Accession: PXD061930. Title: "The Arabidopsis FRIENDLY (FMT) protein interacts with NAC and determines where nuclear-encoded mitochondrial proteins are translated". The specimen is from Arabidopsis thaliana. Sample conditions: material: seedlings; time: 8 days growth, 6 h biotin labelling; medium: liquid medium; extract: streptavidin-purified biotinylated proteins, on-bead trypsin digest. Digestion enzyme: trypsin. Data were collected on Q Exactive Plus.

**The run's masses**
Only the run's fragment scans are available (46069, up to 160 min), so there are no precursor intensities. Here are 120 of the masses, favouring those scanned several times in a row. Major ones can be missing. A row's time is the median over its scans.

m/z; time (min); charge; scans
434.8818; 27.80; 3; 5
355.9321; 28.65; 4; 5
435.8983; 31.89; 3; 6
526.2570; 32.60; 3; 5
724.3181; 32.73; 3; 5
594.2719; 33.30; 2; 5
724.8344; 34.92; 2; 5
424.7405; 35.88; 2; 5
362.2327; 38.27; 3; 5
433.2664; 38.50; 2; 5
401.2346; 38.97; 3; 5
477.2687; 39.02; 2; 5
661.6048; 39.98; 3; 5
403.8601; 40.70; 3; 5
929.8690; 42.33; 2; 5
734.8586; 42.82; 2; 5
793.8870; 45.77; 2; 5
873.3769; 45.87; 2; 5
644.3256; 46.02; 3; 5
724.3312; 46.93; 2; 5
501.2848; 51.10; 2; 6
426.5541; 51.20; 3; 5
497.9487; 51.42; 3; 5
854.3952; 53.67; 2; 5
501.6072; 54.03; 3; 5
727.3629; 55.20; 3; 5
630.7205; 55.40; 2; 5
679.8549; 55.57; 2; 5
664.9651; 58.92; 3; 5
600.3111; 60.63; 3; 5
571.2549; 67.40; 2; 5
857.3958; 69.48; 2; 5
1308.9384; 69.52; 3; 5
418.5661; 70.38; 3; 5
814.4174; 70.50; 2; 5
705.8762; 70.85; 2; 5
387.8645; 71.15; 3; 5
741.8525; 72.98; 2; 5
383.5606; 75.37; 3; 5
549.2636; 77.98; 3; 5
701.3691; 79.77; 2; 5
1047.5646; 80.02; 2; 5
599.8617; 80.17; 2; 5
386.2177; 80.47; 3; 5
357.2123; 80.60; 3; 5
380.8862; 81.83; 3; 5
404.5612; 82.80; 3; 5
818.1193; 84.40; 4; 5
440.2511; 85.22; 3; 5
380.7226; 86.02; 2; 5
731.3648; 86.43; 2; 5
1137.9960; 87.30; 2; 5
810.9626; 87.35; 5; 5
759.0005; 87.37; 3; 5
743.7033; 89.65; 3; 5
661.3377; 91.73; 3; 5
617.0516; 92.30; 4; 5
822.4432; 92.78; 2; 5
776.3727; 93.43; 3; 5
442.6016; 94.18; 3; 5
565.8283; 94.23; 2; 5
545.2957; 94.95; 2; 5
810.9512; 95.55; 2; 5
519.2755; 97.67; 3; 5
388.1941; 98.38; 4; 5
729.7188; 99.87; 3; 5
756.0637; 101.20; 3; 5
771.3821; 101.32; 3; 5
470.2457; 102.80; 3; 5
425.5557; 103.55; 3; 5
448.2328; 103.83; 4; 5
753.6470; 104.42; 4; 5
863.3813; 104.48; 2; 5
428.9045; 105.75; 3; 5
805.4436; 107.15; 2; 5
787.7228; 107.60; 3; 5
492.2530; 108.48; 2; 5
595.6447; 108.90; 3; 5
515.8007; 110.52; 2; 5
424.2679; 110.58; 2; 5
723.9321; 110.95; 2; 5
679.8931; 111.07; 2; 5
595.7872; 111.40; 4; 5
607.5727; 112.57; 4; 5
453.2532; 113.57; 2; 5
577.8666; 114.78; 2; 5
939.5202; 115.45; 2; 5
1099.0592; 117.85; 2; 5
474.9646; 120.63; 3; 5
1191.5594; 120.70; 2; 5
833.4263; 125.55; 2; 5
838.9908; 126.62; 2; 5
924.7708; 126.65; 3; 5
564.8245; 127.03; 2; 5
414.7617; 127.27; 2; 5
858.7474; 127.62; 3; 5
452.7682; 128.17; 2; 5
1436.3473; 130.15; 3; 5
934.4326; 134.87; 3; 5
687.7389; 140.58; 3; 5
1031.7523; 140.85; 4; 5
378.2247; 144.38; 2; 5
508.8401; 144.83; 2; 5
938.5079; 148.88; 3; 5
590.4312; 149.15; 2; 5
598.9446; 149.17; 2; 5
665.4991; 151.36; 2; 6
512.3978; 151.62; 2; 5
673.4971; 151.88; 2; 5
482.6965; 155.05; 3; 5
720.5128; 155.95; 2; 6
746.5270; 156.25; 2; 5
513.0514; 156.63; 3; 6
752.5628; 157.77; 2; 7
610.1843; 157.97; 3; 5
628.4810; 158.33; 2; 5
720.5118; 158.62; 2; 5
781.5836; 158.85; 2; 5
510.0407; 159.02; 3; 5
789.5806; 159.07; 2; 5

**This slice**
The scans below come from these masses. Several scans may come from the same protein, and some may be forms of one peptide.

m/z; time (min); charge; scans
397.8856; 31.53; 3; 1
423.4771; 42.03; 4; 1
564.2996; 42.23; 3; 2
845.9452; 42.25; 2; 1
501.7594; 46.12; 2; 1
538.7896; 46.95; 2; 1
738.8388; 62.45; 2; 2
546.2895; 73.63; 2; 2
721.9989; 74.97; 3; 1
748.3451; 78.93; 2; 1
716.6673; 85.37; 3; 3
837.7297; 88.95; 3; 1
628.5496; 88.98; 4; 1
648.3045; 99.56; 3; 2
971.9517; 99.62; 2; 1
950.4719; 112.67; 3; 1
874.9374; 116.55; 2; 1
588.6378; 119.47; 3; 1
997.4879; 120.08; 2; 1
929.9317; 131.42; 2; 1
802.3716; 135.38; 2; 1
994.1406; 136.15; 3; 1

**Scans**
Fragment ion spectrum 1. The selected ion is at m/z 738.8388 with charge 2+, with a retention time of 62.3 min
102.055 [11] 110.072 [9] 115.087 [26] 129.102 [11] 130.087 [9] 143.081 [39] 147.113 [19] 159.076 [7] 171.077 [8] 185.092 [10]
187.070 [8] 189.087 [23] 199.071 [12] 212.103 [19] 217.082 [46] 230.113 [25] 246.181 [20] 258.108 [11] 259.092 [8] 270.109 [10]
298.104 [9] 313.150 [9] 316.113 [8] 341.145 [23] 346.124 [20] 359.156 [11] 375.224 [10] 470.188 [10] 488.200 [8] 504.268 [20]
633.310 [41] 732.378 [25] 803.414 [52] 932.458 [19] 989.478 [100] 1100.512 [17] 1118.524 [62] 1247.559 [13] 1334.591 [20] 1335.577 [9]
Best match: AASEEGEAVEEEVK - confident
Source protein: Low-temperature-induced 78 kDa protein (RD29A, Q06738)
What each peak is:
ion	m/z
y1	147.113
y2	246.181
y3	375.224
y4	504.268
y5	633.310
y6	732.378
y7	803.414
y8	932.458
y9	989.478
y10	1118.524
y11	1247.559
y12	1334.591
b2	143.081
b3	230.113
b4	359.156
b5	488.200
y1-H2O	129.102
y1-NH3	130.087
y10-H2O	1100.512
b3-H2O	212.103
b4-H2O	341.145
b5-H2O	470.188
a2	115.087
internal AS	159.076
internal EG	187.070
internal SE-CO	189.087
internal SE-H2O	199.071
internal SE	217.082
internal GEA	258.108
internal EE	259.092
internal EEG-H2O	298.104
internal EEG	316.113
internal SEE	346.124
Imm-E	102.055

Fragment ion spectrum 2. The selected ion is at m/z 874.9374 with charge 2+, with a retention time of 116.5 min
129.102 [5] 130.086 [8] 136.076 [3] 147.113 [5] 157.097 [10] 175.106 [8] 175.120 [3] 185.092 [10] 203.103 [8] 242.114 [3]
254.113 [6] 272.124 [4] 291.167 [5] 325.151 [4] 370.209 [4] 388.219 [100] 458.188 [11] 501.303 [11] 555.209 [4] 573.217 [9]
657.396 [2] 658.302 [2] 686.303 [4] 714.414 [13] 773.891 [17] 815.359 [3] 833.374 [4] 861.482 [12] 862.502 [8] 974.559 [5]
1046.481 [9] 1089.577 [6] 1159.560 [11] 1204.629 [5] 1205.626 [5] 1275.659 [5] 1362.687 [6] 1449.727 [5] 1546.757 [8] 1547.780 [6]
Best match: TTPSSADDLFGGVIPGSK - confident
Source protein: J domain-containing protein (At1g21660, A0A178W8I1)
What each peak is:
ion	m/z
y1	147.113
y3	291.167
y4	388.219
y5	501.303
y7	657.396
y8	714.414
y9	861.482
y10	974.559
y12	1204.629
y13	1275.659
y14	1362.687
y15	1449.727
y16++	773.891
b2	203.103
y1-H2O	129.102
y1-NH3	130.086
y4-H2O	370.209
b2-H2O	185.092
a2	175.106
internal GV	157.097
internal PGS	242.114
internal PSS-H2O	254.113
internal PSS	272.124
internal PSSAD	458.188
internal PSSADD	573.217
y12 13C	1205.626

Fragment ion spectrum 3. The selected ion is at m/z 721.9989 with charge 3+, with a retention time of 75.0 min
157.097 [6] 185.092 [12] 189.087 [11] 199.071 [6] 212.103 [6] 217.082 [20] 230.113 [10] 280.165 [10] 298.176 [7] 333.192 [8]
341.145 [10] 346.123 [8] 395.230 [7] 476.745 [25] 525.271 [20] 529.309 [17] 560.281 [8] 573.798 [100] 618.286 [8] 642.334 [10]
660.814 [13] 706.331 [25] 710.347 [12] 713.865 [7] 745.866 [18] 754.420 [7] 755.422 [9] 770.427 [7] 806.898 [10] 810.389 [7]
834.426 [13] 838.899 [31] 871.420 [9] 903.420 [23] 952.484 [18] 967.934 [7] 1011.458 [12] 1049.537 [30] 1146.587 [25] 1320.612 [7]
Relative to scan 1, this peptide measures about 687.31 Da heavier. Recurring here: scan 1's b3. Shifted by that mass: that scan's y1 to 834.426 (y9 here), y5 to 1320.612 (y13 here).
Best match: AASEEGEAVEEEVKGGGGM[Oxidation]VGR - fairly confident
Source protein: Low-temperature-induced 78 kDa protein (RD29A, Q06738)
What each peak is:
ion	m/z
y8	706.331
y9	834.426
y13	1320.612
y13++	660.814
y14++	710.347
y15++	745.866
y16++	810.389
y17++	838.899
y18++	903.420
y19++	967.934
y20++	1011.458
b3	230.113
y8-CH4SO	642.334
y9-CH4SO	770.427
y15-CH4SO++	713.865
y17-CH4SO++	806.898
y18-CH4SO++	871.420
b3-H2O	212.103
b4-H2O	341.145
internal SEE	346.123
Another precursor seems to contribute: SPLPPPPNDPVASR, 2+, precursor 722.38. Ions: b2 185.092, b3 298.176, b4 395.230, y5 529.309, y9 952.484, y10 1049.537, y11 1146.587

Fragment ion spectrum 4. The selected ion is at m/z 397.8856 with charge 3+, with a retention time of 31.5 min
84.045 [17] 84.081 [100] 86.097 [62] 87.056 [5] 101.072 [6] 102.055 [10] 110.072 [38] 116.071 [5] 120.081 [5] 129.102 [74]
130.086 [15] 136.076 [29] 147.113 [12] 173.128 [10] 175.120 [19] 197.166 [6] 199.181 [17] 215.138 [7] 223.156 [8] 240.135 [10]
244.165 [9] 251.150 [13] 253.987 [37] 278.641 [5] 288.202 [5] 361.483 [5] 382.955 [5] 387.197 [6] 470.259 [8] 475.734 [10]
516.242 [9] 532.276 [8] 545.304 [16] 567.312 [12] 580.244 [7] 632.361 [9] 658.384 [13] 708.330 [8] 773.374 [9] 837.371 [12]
Best match: KLIEKEM[Oxidation]ER - fairly confident
Source protein: hypothetical protein (AT9943_LOCUS19461, A0A7G2FBP4)
What each peak is:
ion	m/z
y1	175.120
y4	580.244
y5	708.330
y6	837.371
y7++	475.734
y8++	532.276
y3-CH4SO	387.197
y4-CH4SO	516.242
y6-CH4SO	773.374
Imm-E-H2O	84.045
Imm-K-NH3	84.081
Imm-L/I	86.097
Imm-E	102.055

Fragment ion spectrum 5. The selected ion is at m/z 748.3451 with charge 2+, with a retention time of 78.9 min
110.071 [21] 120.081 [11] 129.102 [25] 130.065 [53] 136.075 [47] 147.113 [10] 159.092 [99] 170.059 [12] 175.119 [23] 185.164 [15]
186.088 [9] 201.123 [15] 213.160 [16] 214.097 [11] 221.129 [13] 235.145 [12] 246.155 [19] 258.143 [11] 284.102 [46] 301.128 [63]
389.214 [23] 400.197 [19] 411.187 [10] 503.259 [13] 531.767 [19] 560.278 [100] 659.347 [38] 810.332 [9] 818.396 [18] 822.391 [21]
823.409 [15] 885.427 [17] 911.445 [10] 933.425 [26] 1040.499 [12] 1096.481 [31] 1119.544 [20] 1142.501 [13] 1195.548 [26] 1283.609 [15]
Best match: WNVYDTDNVNQK - confident
Source protein: hypothetical protein (AT9943_LOCUS19461, A0A7G2FBP4)
What each peak is:
ion	m/z
y1	147.113
y3	389.214
y7	818.396
y8	933.425
y9	1096.481
y10	1195.548
b2	301.128
b3	400.197
y1-H2O	129.102
y2-NH3	258.143
b2-NH3	284.102
Imm-Y	136.075
Imm-W	159.092

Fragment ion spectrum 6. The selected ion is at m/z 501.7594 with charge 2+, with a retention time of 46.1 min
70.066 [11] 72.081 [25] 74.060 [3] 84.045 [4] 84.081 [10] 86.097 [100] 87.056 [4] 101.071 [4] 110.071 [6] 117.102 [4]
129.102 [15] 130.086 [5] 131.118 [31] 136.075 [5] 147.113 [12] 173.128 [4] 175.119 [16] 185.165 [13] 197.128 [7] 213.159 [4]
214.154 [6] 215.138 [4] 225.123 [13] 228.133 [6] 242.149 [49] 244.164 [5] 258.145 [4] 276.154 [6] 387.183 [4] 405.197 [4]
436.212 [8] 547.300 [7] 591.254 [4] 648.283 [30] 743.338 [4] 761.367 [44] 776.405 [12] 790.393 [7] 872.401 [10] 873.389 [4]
Best match: LQIGGEEEK - confident
Source protein: Low-temperature-induced 78 kDa protein (RD29A, Q06738)
What each peak is:
ion	m/z
y1	147.113
y2	276.154
y3	405.197
y6	648.283
y7	761.367
b2	242.149
y1-H2O	129.102
y1-NH3	130.086
y2-H2O	258.145
y3-H2O	387.183
y8-NH3	872.401
y8-H2O++	436.212
b2-NH3	225.123
a2	214.154
internal IGG	228.133
Imm-E-H2O	84.045
Imm-K-NH3	84.081
Imm-L/I	86.097
Imm-Q	101.071

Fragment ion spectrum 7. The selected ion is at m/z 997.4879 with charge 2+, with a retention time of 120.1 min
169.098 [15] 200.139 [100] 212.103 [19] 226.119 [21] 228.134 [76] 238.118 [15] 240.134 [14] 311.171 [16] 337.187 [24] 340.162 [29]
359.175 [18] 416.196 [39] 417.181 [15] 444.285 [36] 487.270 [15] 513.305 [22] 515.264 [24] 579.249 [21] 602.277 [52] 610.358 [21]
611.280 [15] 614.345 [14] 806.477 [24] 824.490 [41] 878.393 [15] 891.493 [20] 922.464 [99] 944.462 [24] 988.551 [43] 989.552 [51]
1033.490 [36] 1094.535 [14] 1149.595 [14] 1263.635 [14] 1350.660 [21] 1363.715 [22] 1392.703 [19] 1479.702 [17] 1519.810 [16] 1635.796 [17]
Best match: NIMGVESNVQPLTS[Phospho]PLSK - fairly confident
Source protein: hypothetical protein (AT9943_LOCUS19461, A0A7G2FBP4)
What each peak is:
ion	m/z
y4	444.285
y5	611.280
y8	922.464
y10	1149.595
y11	1263.635
y12	1350.660
y13	1479.702
y15	1635.796
b2	228.134
b3	359.175
b4	416.196
b5	515.264
y5-H3PO4	513.305
y6-H3PO4	614.345
y8-H3PO4	824.490
y9-NH3	1033.490
a2	200.139
a5	487.270
internal QP	226.119
internal MGVE	417.181

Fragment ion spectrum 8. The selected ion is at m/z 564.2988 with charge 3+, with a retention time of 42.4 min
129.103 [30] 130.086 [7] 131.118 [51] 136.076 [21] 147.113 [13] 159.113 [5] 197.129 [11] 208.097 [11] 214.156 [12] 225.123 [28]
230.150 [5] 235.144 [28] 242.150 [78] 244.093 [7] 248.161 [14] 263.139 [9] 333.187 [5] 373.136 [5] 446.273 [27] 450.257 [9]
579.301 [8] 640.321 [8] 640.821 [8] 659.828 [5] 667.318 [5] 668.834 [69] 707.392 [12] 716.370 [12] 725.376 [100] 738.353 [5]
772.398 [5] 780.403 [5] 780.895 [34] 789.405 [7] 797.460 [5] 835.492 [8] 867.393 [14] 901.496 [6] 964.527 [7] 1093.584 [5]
Against scan 6, the neutral mass is about 688.37 Da heavier. The peaks in common include that scan's b2 and y1. Shifted by that mass: scan 6's y2 to 964.527 (y8 here), y3 to 1093.584 (y9 here).
Best match: LQIGGEEEKKETTTK - confident
Source protein: Low-temperature-induced 78 kDa protein (RD29A, Q06738)
What each peak is:
ion	m/z
y1	147.113
y2	248.161
y4	450.257
y5	579.301
y6	707.392
y7	835.492
y8	964.527
y9	1093.584
y11++	640.321
y12++	668.834
y13++	725.376
y14++	789.405
b2	242.150
y1-H2O	129.103
y1-NH3	130.086
y2-H2O	230.150
y12-H2O++	659.828
y13-H2O++	716.370
y14-H2O++	780.403
y14-NH3++	780.895
b2-NH3	225.123
a2	214.156
internal GGE	244.093
internal GGEE	373.136
y11++ 13C	640.821

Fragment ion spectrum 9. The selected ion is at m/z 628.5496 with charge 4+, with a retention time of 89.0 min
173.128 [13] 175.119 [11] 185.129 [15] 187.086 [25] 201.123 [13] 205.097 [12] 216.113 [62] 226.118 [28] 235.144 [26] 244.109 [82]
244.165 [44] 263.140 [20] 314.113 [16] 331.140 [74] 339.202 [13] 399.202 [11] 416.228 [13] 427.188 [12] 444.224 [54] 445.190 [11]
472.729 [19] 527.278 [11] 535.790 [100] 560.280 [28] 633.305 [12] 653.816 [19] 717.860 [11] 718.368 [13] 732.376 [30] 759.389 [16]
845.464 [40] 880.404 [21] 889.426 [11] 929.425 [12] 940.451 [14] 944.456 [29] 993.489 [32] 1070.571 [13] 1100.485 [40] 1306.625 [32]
Best match: GWFGGGATDEVKPESPHSVEEAPK - fairly confident
Source protein: Low-temperature-induced 78 kDa protein (RD29A, Q06738)
What each peak is:
ion	m/z
y2	244.165
y7	759.389
y9	993.489
y12	1306.625
y12++	653.816
y13++	717.860
y16++	889.426
b2	244.109
a2	216.113
internal TDEV	445.190
y13++ 13C	718.368

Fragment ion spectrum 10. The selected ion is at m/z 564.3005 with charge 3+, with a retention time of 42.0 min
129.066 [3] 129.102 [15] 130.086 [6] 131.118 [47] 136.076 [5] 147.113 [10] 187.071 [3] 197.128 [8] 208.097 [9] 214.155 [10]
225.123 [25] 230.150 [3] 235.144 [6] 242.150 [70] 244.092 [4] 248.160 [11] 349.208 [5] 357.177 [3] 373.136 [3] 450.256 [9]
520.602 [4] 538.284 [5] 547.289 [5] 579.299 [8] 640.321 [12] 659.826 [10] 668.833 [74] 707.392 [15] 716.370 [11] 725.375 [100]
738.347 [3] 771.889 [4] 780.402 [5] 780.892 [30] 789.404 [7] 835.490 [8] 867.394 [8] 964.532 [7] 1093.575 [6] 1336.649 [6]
The same precursor as scan 8 and at about the same time. Shared peaks include that scan's y6, y7, y8, y9, y11++, y12++, y13++ and y14++.
Best match: LQIGGEEEKKETTTK - confident
Source protein: Low-temperature-induced 78 kDa protein (RD29A, Q06738)
What each peak is:
ion	m/z
y1	147.113
y2	248.160
y3	349.208
y4	450.256
y5	579.299
y6	707.392
y7	835.490
y8	964.532
y9	1093.575
y9++	547.289
y11++	640.321
y12	1336.649
y12++	668.833
y13++	725.375
y14++	789.404
b2	242.150
y1-H2O	129.102
y1-NH3	130.086
y2-H2O	230.150
y9-H2O++	538.284
y12-H2O++	659.826
y13-H2O++	716.370
y14-H2O++	780.402
y14-NH3++	780.892
b2-NH3	225.123
a2	214.155
internal GE	187.071
internal GGE	244.092
internal IGGE	357.177
internal GGEE	373.136

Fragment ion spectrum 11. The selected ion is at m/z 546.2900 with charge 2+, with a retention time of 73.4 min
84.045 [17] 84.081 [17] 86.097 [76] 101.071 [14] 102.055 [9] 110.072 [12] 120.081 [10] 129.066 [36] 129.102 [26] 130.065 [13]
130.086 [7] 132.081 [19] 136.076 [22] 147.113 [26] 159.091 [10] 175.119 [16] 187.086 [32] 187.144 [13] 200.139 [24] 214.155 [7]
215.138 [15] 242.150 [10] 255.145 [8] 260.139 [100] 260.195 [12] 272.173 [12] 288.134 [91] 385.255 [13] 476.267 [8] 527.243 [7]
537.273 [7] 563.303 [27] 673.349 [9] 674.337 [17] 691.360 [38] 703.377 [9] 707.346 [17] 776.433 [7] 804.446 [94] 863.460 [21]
Best match: TWIQSSEIK - confident
Source protein: hypothetical protein (AT9943_LOCUS19461, A0A7G2FBP4)
What each peak is:
ion	m/z
y1	147.113
y2	260.195
y4	476.267
y5	563.303
y6	691.360
y7	804.446
b2	288.134
y1-H2O	129.102
y1-NH3	130.086
y6-H2O	673.349
y6-NH3	674.337
a2	260.139
internal IQ-CO	214.155
internal IQ	242.150
Imm-E-H2O	84.045
Imm-K-NH3	84.081
Imm-L/I	86.097
Imm-Q	101.071
Imm-E	102.055
Imm-W	159.091

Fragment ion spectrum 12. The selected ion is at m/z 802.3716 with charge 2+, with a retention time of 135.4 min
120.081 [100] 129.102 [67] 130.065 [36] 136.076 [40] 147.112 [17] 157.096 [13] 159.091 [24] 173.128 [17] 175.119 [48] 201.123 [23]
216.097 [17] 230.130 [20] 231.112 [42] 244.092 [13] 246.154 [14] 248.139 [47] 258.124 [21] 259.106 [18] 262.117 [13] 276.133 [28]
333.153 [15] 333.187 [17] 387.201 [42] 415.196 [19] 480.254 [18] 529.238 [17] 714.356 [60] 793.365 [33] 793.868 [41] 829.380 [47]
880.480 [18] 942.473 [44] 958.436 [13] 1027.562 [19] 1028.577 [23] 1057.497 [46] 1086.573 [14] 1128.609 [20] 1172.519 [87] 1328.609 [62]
Best match: QFGVDDLDSFFSAR - confident
Source protein: J domain-containing protein (At1g21660, A0A178W8I1)
What each peak is:
ion	m/z
y1	175.119
y2	246.154
y3	333.187
y4	480.254
y6	714.356
y7	829.380
y7++	415.196
y8	942.473
y9	1057.497
y10	1172.519
y12	1328.609
b2	276.133
b3	333.153
b2-H2O	258.124
b2-NH3	259.106
b5-H2O	529.238
a2	248.139
parent-H2O++	793.365
parent-NH3++	793.868
internal GV-CO	129.102
internal GV	157.096
Imm-F	120.081

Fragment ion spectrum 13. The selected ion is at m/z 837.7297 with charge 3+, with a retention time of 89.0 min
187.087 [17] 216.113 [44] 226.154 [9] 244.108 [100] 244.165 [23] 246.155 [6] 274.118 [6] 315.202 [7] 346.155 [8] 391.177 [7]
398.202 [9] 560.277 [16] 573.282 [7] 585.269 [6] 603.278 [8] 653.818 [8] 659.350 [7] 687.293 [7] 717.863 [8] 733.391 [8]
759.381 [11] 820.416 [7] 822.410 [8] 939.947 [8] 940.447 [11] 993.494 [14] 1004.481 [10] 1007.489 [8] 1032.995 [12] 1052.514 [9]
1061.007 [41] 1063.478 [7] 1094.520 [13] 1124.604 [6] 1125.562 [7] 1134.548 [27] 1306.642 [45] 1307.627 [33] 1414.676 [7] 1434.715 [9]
Same neutral mass as scan 9, in a different charge state and at about the same time. Recurring here: scan 9's b2, y2, y7, y9, y12, y12++ and y13++.
Best match: GWFGGGATDEVKPESPHSVEEAPK - fairly confident
Source protein: Low-temperature-induced 78 kDa protein (RD29A, Q06738)
What each peak is:
ion	m/z
y2	244.165
y3	315.202
y5	573.282
y7	759.381
y9	993.494
y12	1306.642
y12++	653.818
y13	1434.715
y13++	717.863
y17++	939.947
y21++	1061.007
y22++	1134.548
b2	244.108
b3	391.177
b12++	603.278
y2-H2O	226.154
y21-NH3++	1052.514
a2	216.113
y17++ 13C	940.447

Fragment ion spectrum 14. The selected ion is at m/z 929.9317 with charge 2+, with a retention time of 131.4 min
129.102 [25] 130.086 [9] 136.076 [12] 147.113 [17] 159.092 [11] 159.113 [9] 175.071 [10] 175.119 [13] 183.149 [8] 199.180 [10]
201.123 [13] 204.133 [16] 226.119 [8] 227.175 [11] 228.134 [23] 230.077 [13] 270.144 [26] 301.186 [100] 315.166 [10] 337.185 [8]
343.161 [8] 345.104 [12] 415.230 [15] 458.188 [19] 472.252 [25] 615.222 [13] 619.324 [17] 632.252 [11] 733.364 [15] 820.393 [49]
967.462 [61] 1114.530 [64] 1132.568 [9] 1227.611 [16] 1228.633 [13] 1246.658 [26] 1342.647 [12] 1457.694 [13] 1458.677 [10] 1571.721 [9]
Best match: SSLNDDLFFSNFGNPGK - confident
Source protein: J domain-containing protein (At1g21660, A0A178W8I1)
What each peak is:
ion	m/z
y1	147.113
y2	204.133
y3	301.186
y4	415.230
y5	472.252
y6	619.324
y7	733.364
y8	820.393
y9	967.462
y10	1114.530
y11	1227.611
y12	1342.647
y14	1571.721
b2	175.071
b6	632.252
y1-H2O	129.102
y1-NH3	130.086
b3-H2O	270.144
b6-NH3	615.222
internal SL	201.123
internal LN	228.134
internal ND	230.077
internal SLN	315.166
internal LND	343.161
internal NDD	345.104
internal LNDD	458.188

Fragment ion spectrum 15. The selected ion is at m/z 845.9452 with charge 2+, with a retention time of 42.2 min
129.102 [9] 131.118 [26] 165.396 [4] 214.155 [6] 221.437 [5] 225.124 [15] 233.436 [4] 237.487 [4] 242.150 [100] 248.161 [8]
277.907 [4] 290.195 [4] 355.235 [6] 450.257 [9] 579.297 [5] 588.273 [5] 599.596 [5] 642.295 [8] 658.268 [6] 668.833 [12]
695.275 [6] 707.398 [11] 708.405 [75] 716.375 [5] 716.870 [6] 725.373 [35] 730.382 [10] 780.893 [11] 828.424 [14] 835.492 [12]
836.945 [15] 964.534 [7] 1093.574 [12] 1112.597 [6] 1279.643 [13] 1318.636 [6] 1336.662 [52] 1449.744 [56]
The same neutral mass as scan 8, at another charge and at about the same time. The peaks in common include scan 8's y4, y5, y6, y7, y8, y9, y12++ and y13++.
Best match: LQIGGEEEKKETTTK - confident
Source protein: Low-temperature-induced 78 kDa protein (RD29A, Q06738)
What each peak is:
ion	m/z
y2	248.161
y4	450.257
y5	579.297
y6	707.398
y7	835.492
y8	964.534
y9	1093.574
y11	1279.643
y12	1336.662
y12++	668.833
y13	1449.744
y13++	725.373
b2	242.150
b3	355.235
b10	1112.597
y1-H2O	129.102
y13-H2O++	716.375
y13-NH3++	716.870
y14-NH3++	780.893
b2-NH3	225.124
a2	214.155
parent-H2O++	836.945

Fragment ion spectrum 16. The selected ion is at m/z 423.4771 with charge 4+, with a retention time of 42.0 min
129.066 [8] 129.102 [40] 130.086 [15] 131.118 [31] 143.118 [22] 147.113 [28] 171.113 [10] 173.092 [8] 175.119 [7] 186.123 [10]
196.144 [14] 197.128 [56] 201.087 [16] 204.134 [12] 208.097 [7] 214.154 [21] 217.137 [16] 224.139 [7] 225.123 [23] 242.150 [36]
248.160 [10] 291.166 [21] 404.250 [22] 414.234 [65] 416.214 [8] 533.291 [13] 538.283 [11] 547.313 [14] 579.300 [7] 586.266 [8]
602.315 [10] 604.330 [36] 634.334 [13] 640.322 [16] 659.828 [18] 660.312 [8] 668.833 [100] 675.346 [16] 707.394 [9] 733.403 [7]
The same neutral mass as scan 10, at another charge and at about the same time. Shared peaks include that scan's b2, y1, y2, y5, y6, y11++ and y12++.
Best match: LQIGGEEEKKETTTK - confident
Source protein: Low-temperature-induced 78 kDa protein (RD29A, Q06738)
What each peak is:
ion	m/z
y1	147.113
y2	248.160
y5	579.300
y6	707.394
y11++	640.322
y12++	668.833
b2	242.150
y1-H2O	129.102
y1-NH3	130.086
y9-H2O++	538.283
y12-H2O++	659.828
b2-H2O	224.139
b2-NH3	225.123
a2	214.154

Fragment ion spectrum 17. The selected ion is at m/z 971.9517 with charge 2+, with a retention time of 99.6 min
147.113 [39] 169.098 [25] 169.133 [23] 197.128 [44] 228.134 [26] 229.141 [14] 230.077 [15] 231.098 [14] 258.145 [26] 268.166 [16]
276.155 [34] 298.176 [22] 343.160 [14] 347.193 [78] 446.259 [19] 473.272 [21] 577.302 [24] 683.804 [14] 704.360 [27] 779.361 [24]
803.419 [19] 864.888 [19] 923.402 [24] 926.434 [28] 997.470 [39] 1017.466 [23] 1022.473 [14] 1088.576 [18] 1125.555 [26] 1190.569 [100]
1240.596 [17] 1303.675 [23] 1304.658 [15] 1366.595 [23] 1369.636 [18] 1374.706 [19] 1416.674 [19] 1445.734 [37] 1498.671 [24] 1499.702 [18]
Best match: LTTEEEDKAFSDMVAEK - confident
Source protein: Low-temperature-induced 78 kDa protein (RD29A, Q06738)
What each peak is:
ion	m/z
y1	147.113
y2	276.155
y3	347.193
y4	446.259
y5	577.302
y7	779.361
y8	926.434
y9	997.470
y10	1125.555
y11	1240.596
y12	1369.636
y13	1498.671
y15++	864.888
b9	1017.466
b12	1366.595
b12++	683.804
y2-H2O	258.145
b2-H2O	197.128
b3-H2O	298.176
internal TE	231.098
Another precursor seems to contribute: DNLYEQKPEEVAPVIPAVSSTNNGESK, 3+, precursor 972.48. Ions: b2 230.077, b3 343.160, y9 923.402, y10 1022.473, y12 1190.569, b12 1416.674

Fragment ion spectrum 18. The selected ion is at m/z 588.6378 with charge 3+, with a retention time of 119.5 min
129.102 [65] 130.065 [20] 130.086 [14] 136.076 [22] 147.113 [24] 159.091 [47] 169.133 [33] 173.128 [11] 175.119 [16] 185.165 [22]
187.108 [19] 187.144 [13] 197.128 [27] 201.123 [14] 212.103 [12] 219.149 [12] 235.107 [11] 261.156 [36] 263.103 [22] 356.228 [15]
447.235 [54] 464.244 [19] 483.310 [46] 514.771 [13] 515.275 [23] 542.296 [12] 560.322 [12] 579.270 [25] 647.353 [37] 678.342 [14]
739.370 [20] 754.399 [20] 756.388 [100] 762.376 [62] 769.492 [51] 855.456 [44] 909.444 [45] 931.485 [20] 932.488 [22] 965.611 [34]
Best match: KVQEGVDVFDSIWNK - confident
Source protein: hypothetical protein (AT9943_LOCUS19461, A0A7G2FBP4)
What each peak is:
ion	m/z
y1	147.113
y2	261.156
y3	447.235
y4	560.322
y5	647.353
y6	762.376
y7	909.444
b3	356.228
b5	542.296
b7	756.388
b8	855.456
y1-H2O	129.102
y1-NH3	130.086
b7-NH3	739.370
internal SI-CO	173.128
internal SI	201.123
internal FD-CO	235.107
internal FD	263.103
Imm-W	159.091

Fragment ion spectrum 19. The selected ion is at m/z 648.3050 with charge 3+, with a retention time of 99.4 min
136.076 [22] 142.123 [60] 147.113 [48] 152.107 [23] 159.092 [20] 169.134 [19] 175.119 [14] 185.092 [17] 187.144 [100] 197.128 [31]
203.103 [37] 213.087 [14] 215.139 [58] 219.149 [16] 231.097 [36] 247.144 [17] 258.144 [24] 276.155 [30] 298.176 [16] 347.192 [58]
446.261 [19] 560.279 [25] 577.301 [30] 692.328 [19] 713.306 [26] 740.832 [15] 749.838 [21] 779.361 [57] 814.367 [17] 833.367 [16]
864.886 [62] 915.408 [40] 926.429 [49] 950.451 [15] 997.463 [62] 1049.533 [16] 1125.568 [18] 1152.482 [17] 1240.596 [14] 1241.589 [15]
Same neutral mass as scan 17, in a different charge state and at about the same time. The peaks in common include scan 17's y4, y5, y7, y8, y9, y10, y11 and y15++.
Best match: LTTEEEDKAFSDMVAEK - confident
Source protein: Low-temperature-induced 78 kDa protein (RD29A, Q06738)
What each peak is:
ion	m/z
y1	147.113
y2	276.155
y3	347.192
y4	446.261
y5	577.301
y6	692.328
y7	779.361
y8	926.429
y9	997.463
y10	1125.568
y11	1240.596
y13++	749.838
y14++	814.367
y15++	864.886
y16++	915.408
b2	215.139
y2-H2O	258.144
y5-NH3	560.279
y13-H2O++	740.832
b2-H2O	197.128
b3-H2O	298.176
a2	187.144
internal TT-H2O	185.092
internal TT	203.103
internal TE-H2O	213.087
internal TE	231.097

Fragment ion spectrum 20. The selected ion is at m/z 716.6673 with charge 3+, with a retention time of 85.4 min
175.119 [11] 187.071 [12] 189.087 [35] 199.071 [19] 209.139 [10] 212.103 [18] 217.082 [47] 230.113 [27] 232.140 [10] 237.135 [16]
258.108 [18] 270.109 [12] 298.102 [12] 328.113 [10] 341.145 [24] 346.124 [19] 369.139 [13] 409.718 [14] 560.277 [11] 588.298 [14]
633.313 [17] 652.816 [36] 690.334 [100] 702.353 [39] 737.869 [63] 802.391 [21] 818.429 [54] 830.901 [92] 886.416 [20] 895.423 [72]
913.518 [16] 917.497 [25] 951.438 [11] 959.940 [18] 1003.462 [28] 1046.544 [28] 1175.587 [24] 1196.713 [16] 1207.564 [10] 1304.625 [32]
Compared with scan 3, this peptide measures about 15.99 Da lighter. Shared peaks include that scan's b3. Shifted by that mass, divided by the ion's charge: scan 3's y8 to 690.334, y9 to 818.429, y13 to 1304.625, y13++ to 652.816, y14++ to 702.353.
Best match: AASEEGEAVEEEVKGGGGMVGR - confident
Source protein: Low-temperature-induced 78 kDa protein (RD29A, Q06738)
What each peak is:
ion	m/z
y1	175.119
y2	232.140
y7	633.313
y8	690.334
y9	818.429
y9++	409.718
y10	917.497
y11	1046.544
y12	1175.587
y12++	588.298
y13	1304.625
y13++	652.816
y14++	702.353
y15++	737.869
y16++	802.391
y17++	830.901
y18++	895.423
y19++	959.940
y20++	1003.462
b3	230.113
y18-H2O++	886.416
y19-NH3++	951.438
b3-H2O	212.103
b4-H2O	341.145
internal EG	187.071
internal SE-CO	189.087
internal SE-H2O	199.071
internal SE	217.082
internal GEA	258.108
internal SEE-H2O	328.113
internal SEE	346.124

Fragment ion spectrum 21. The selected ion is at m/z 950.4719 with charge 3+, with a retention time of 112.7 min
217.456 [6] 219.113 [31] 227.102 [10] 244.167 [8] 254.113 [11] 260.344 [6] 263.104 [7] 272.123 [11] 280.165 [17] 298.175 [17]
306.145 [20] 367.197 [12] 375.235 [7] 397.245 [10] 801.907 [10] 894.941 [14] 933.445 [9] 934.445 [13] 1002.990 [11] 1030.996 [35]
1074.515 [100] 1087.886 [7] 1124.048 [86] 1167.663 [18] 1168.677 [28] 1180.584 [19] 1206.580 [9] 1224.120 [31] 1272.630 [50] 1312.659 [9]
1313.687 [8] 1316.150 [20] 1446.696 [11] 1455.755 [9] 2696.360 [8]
Best match: AFSPSIVSGSQWRPGSPFQSQNETVR - fairly confident
Source protein: hypothetical protein (AT9943_LOCUS19461, A0A7G2FBP4)
What each peak is:
ion	m/z
y3	375.235
y13	1446.696
y14++	801.907
y15++	894.941
y18++	1030.996
y19++	1074.515
y20++	1124.048
y21++	1180.584
y23++	1272.630
y24++	1316.150
b2	219.113
b3	306.145
internal SPS-H2O	254.113
internal SPS	272.123
internal PSI-H2O	280.165
internal PSI	298.175
internal PSIV	397.245

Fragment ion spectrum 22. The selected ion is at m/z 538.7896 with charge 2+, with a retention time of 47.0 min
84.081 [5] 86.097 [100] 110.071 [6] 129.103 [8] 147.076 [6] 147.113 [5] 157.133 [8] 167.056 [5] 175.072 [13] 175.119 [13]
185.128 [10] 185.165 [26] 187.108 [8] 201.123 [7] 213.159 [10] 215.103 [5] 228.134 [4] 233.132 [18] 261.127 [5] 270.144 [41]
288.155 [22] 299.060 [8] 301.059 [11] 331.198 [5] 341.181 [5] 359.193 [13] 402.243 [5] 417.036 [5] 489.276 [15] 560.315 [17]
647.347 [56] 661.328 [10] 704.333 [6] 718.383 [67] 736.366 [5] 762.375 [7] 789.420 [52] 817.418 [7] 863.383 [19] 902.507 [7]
Best match: SSLAASASQVR - confident
Source protein: hypothetical protein (AT9943_LOCUS19461, A0A7G2FBP4)
What each peak is:
ion	m/z
y1	175.119
y3	402.243
y4	489.276
y5	560.315
y6	647.347
y7	718.383
y8	789.420
y9	902.507
b2	175.072
b3	288.155
b4	359.193
b3-H2O	270.144
b4-H2O	341.181
a2	147.076
a4	331.198
internal LA-CO	157.133
internal LA	185.128
internal SL	201.123
internal QV	228.134
Imm-L/I	86.097

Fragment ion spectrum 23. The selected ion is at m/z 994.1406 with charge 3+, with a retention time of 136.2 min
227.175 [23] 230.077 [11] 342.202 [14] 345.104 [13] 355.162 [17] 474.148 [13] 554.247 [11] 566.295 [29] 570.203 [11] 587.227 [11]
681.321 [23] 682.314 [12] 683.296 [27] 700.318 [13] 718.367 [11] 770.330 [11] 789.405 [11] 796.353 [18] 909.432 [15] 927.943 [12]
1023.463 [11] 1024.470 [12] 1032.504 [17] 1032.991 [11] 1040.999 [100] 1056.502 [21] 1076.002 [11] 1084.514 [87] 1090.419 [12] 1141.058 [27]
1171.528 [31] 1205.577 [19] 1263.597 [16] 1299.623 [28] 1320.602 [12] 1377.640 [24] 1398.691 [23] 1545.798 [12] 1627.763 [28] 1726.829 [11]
Best match: LLDNDELSPEQVNDVKDFLDDYVER - confident
Source protein: hypothetical protein (AT9943_LOCUS19461, A0A7G2FBP4)
What each peak is:
ion	m/z
y4	566.295
y5	681.321
y6	796.353
y7	909.432
y8	1056.502
y9	1171.528
y10	1299.623
y11	1398.691
y13	1627.763
y14	1726.829
y15++	927.943
y17++	1040.999
y18++	1084.514
y19++	1141.058
y20++	1205.577
b2	227.175
b3	342.202
b6	700.318
y18-NH3++	1076.002
b5-NH3	554.247
b6-NH3	683.296
internal DN	230.077
internal DND	345.104
internal PEQ	355.162
internal DNDE	474.148

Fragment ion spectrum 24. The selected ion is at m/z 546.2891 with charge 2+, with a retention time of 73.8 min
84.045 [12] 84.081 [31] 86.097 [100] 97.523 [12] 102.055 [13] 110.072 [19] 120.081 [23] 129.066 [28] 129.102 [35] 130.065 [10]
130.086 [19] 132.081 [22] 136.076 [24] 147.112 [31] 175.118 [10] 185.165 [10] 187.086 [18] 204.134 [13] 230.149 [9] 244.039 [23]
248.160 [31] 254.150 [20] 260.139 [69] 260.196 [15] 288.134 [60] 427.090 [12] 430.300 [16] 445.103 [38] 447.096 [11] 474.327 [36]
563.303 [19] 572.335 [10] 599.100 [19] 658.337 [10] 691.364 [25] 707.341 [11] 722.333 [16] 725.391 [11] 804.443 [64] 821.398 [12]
The same precursor as scan 11 and at about the same time. The peaks in common include that scan's b2, y1, y2, y5, y6 and y7.
Best match: TWIQSSEIK - confident
Source protein: hypothetical protein (AT9943_LOCUS19461, A0A7G2FBP4)
What each peak is:
ion	m/z
y1	147.112
y2	260.196
y5	563.303
y6	691.364
y7	804.443
b2	288.134
y1-H2O	129.102
y1-NH3	130.086
a2	260.139
Imm-E-H2O	84.045
Imm-K-NH3	84.081
Imm-L/I	86.097
Imm-E	102.055

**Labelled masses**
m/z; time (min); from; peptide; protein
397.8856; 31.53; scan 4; KLIEKEM[Oxidation]ER; hypothetical protein (A0A7G2FBP4)
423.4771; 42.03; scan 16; LQIGGEEEKKETTTK; RD29A
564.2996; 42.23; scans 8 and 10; LQIGGEEEKKETTTK; RD29A
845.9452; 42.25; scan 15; LQIGGEEEKKETTTK; RD29A
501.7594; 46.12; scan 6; LQIGGEEEK; RD29A
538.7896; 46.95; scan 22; SSLAASASQVR; hypothetical protein (A0A7G2FBP4)
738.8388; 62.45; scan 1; AASEEGEAVEEEVK; RD29A
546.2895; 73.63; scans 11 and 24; TWIQSSEIK; hypothetical protein (A0A7G2FBP4)
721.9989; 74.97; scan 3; AASEEGEAVEEEVKGGGGM[Oxidation]VGR; RD29A
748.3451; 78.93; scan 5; WNVYDTDNVNQK; hypothetical protein (A0A7G2FBP4)
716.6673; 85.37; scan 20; AASEEGEAVEEEVKGGGGMVGR; RD29A
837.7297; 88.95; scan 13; GWFGGGATDEVKPESPHSVEEAPK; RD29A
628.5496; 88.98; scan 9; GWFGGGATDEVKPESPHSVEEAPK; RD29A
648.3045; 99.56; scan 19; LTTEEEDKAFSDMVAEK; RD29A
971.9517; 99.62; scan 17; LTTEEEDKAFSDMVAEK; RD29A
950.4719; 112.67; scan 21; AFSPSIVSGSQWRPGSPFQSQNETVR; hypothetical protein (A0A7G2FBP4)
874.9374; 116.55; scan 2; TTPSSADDLFGGVIPGSK; J domain-containing protein (A0A178W8I1)
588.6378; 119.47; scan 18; KVQEGVDVFDSIWNK; hypothetical protein (A0A7G2FBP4)
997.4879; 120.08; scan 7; NIMGVESNVQPLTS[Phospho]PLSK; hypothetical protein (A0A7G2FBP4)
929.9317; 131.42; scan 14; SSLNDDLFFSNFGNPGK; J domain-containing protein (A0A178W8I1)
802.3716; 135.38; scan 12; QFGVDDLDSFFSAR; J domain-containing protein (A0A178W8I1)
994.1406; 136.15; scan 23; LLDNDELSPEQVNDVKDFLDDYVER; hypothetical protein (A0A7G2FBP4)

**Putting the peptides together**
- Scans 1, 3, 6, 8, 9, 10, 13, 15, 16, 17, 19 and 20: 6 peptides of Low-temperature-induced 78 kDa protein (RD29A, Q06738). These scans cover residues 583-614, 624-645 and 648-671 of its 710 residues.
- Scans 2, 12 and 14: 3 peptides of J domain-containing protein (At1g21660, A0A178W8I1). These scans cover residues 106-140 and 304-317 of its 523 residues.
- Scans 4, 5, 7, 11, 18, 21, 22, 23 and 24: 8 peptides of hypothetical protein (AT9943_LOCUS19461, A0A7G2FBP4). These scans cover residues 17-43, 66-74, 91-99, 193-217, 262-272, 400-417 and 446-471 of its 825 residues.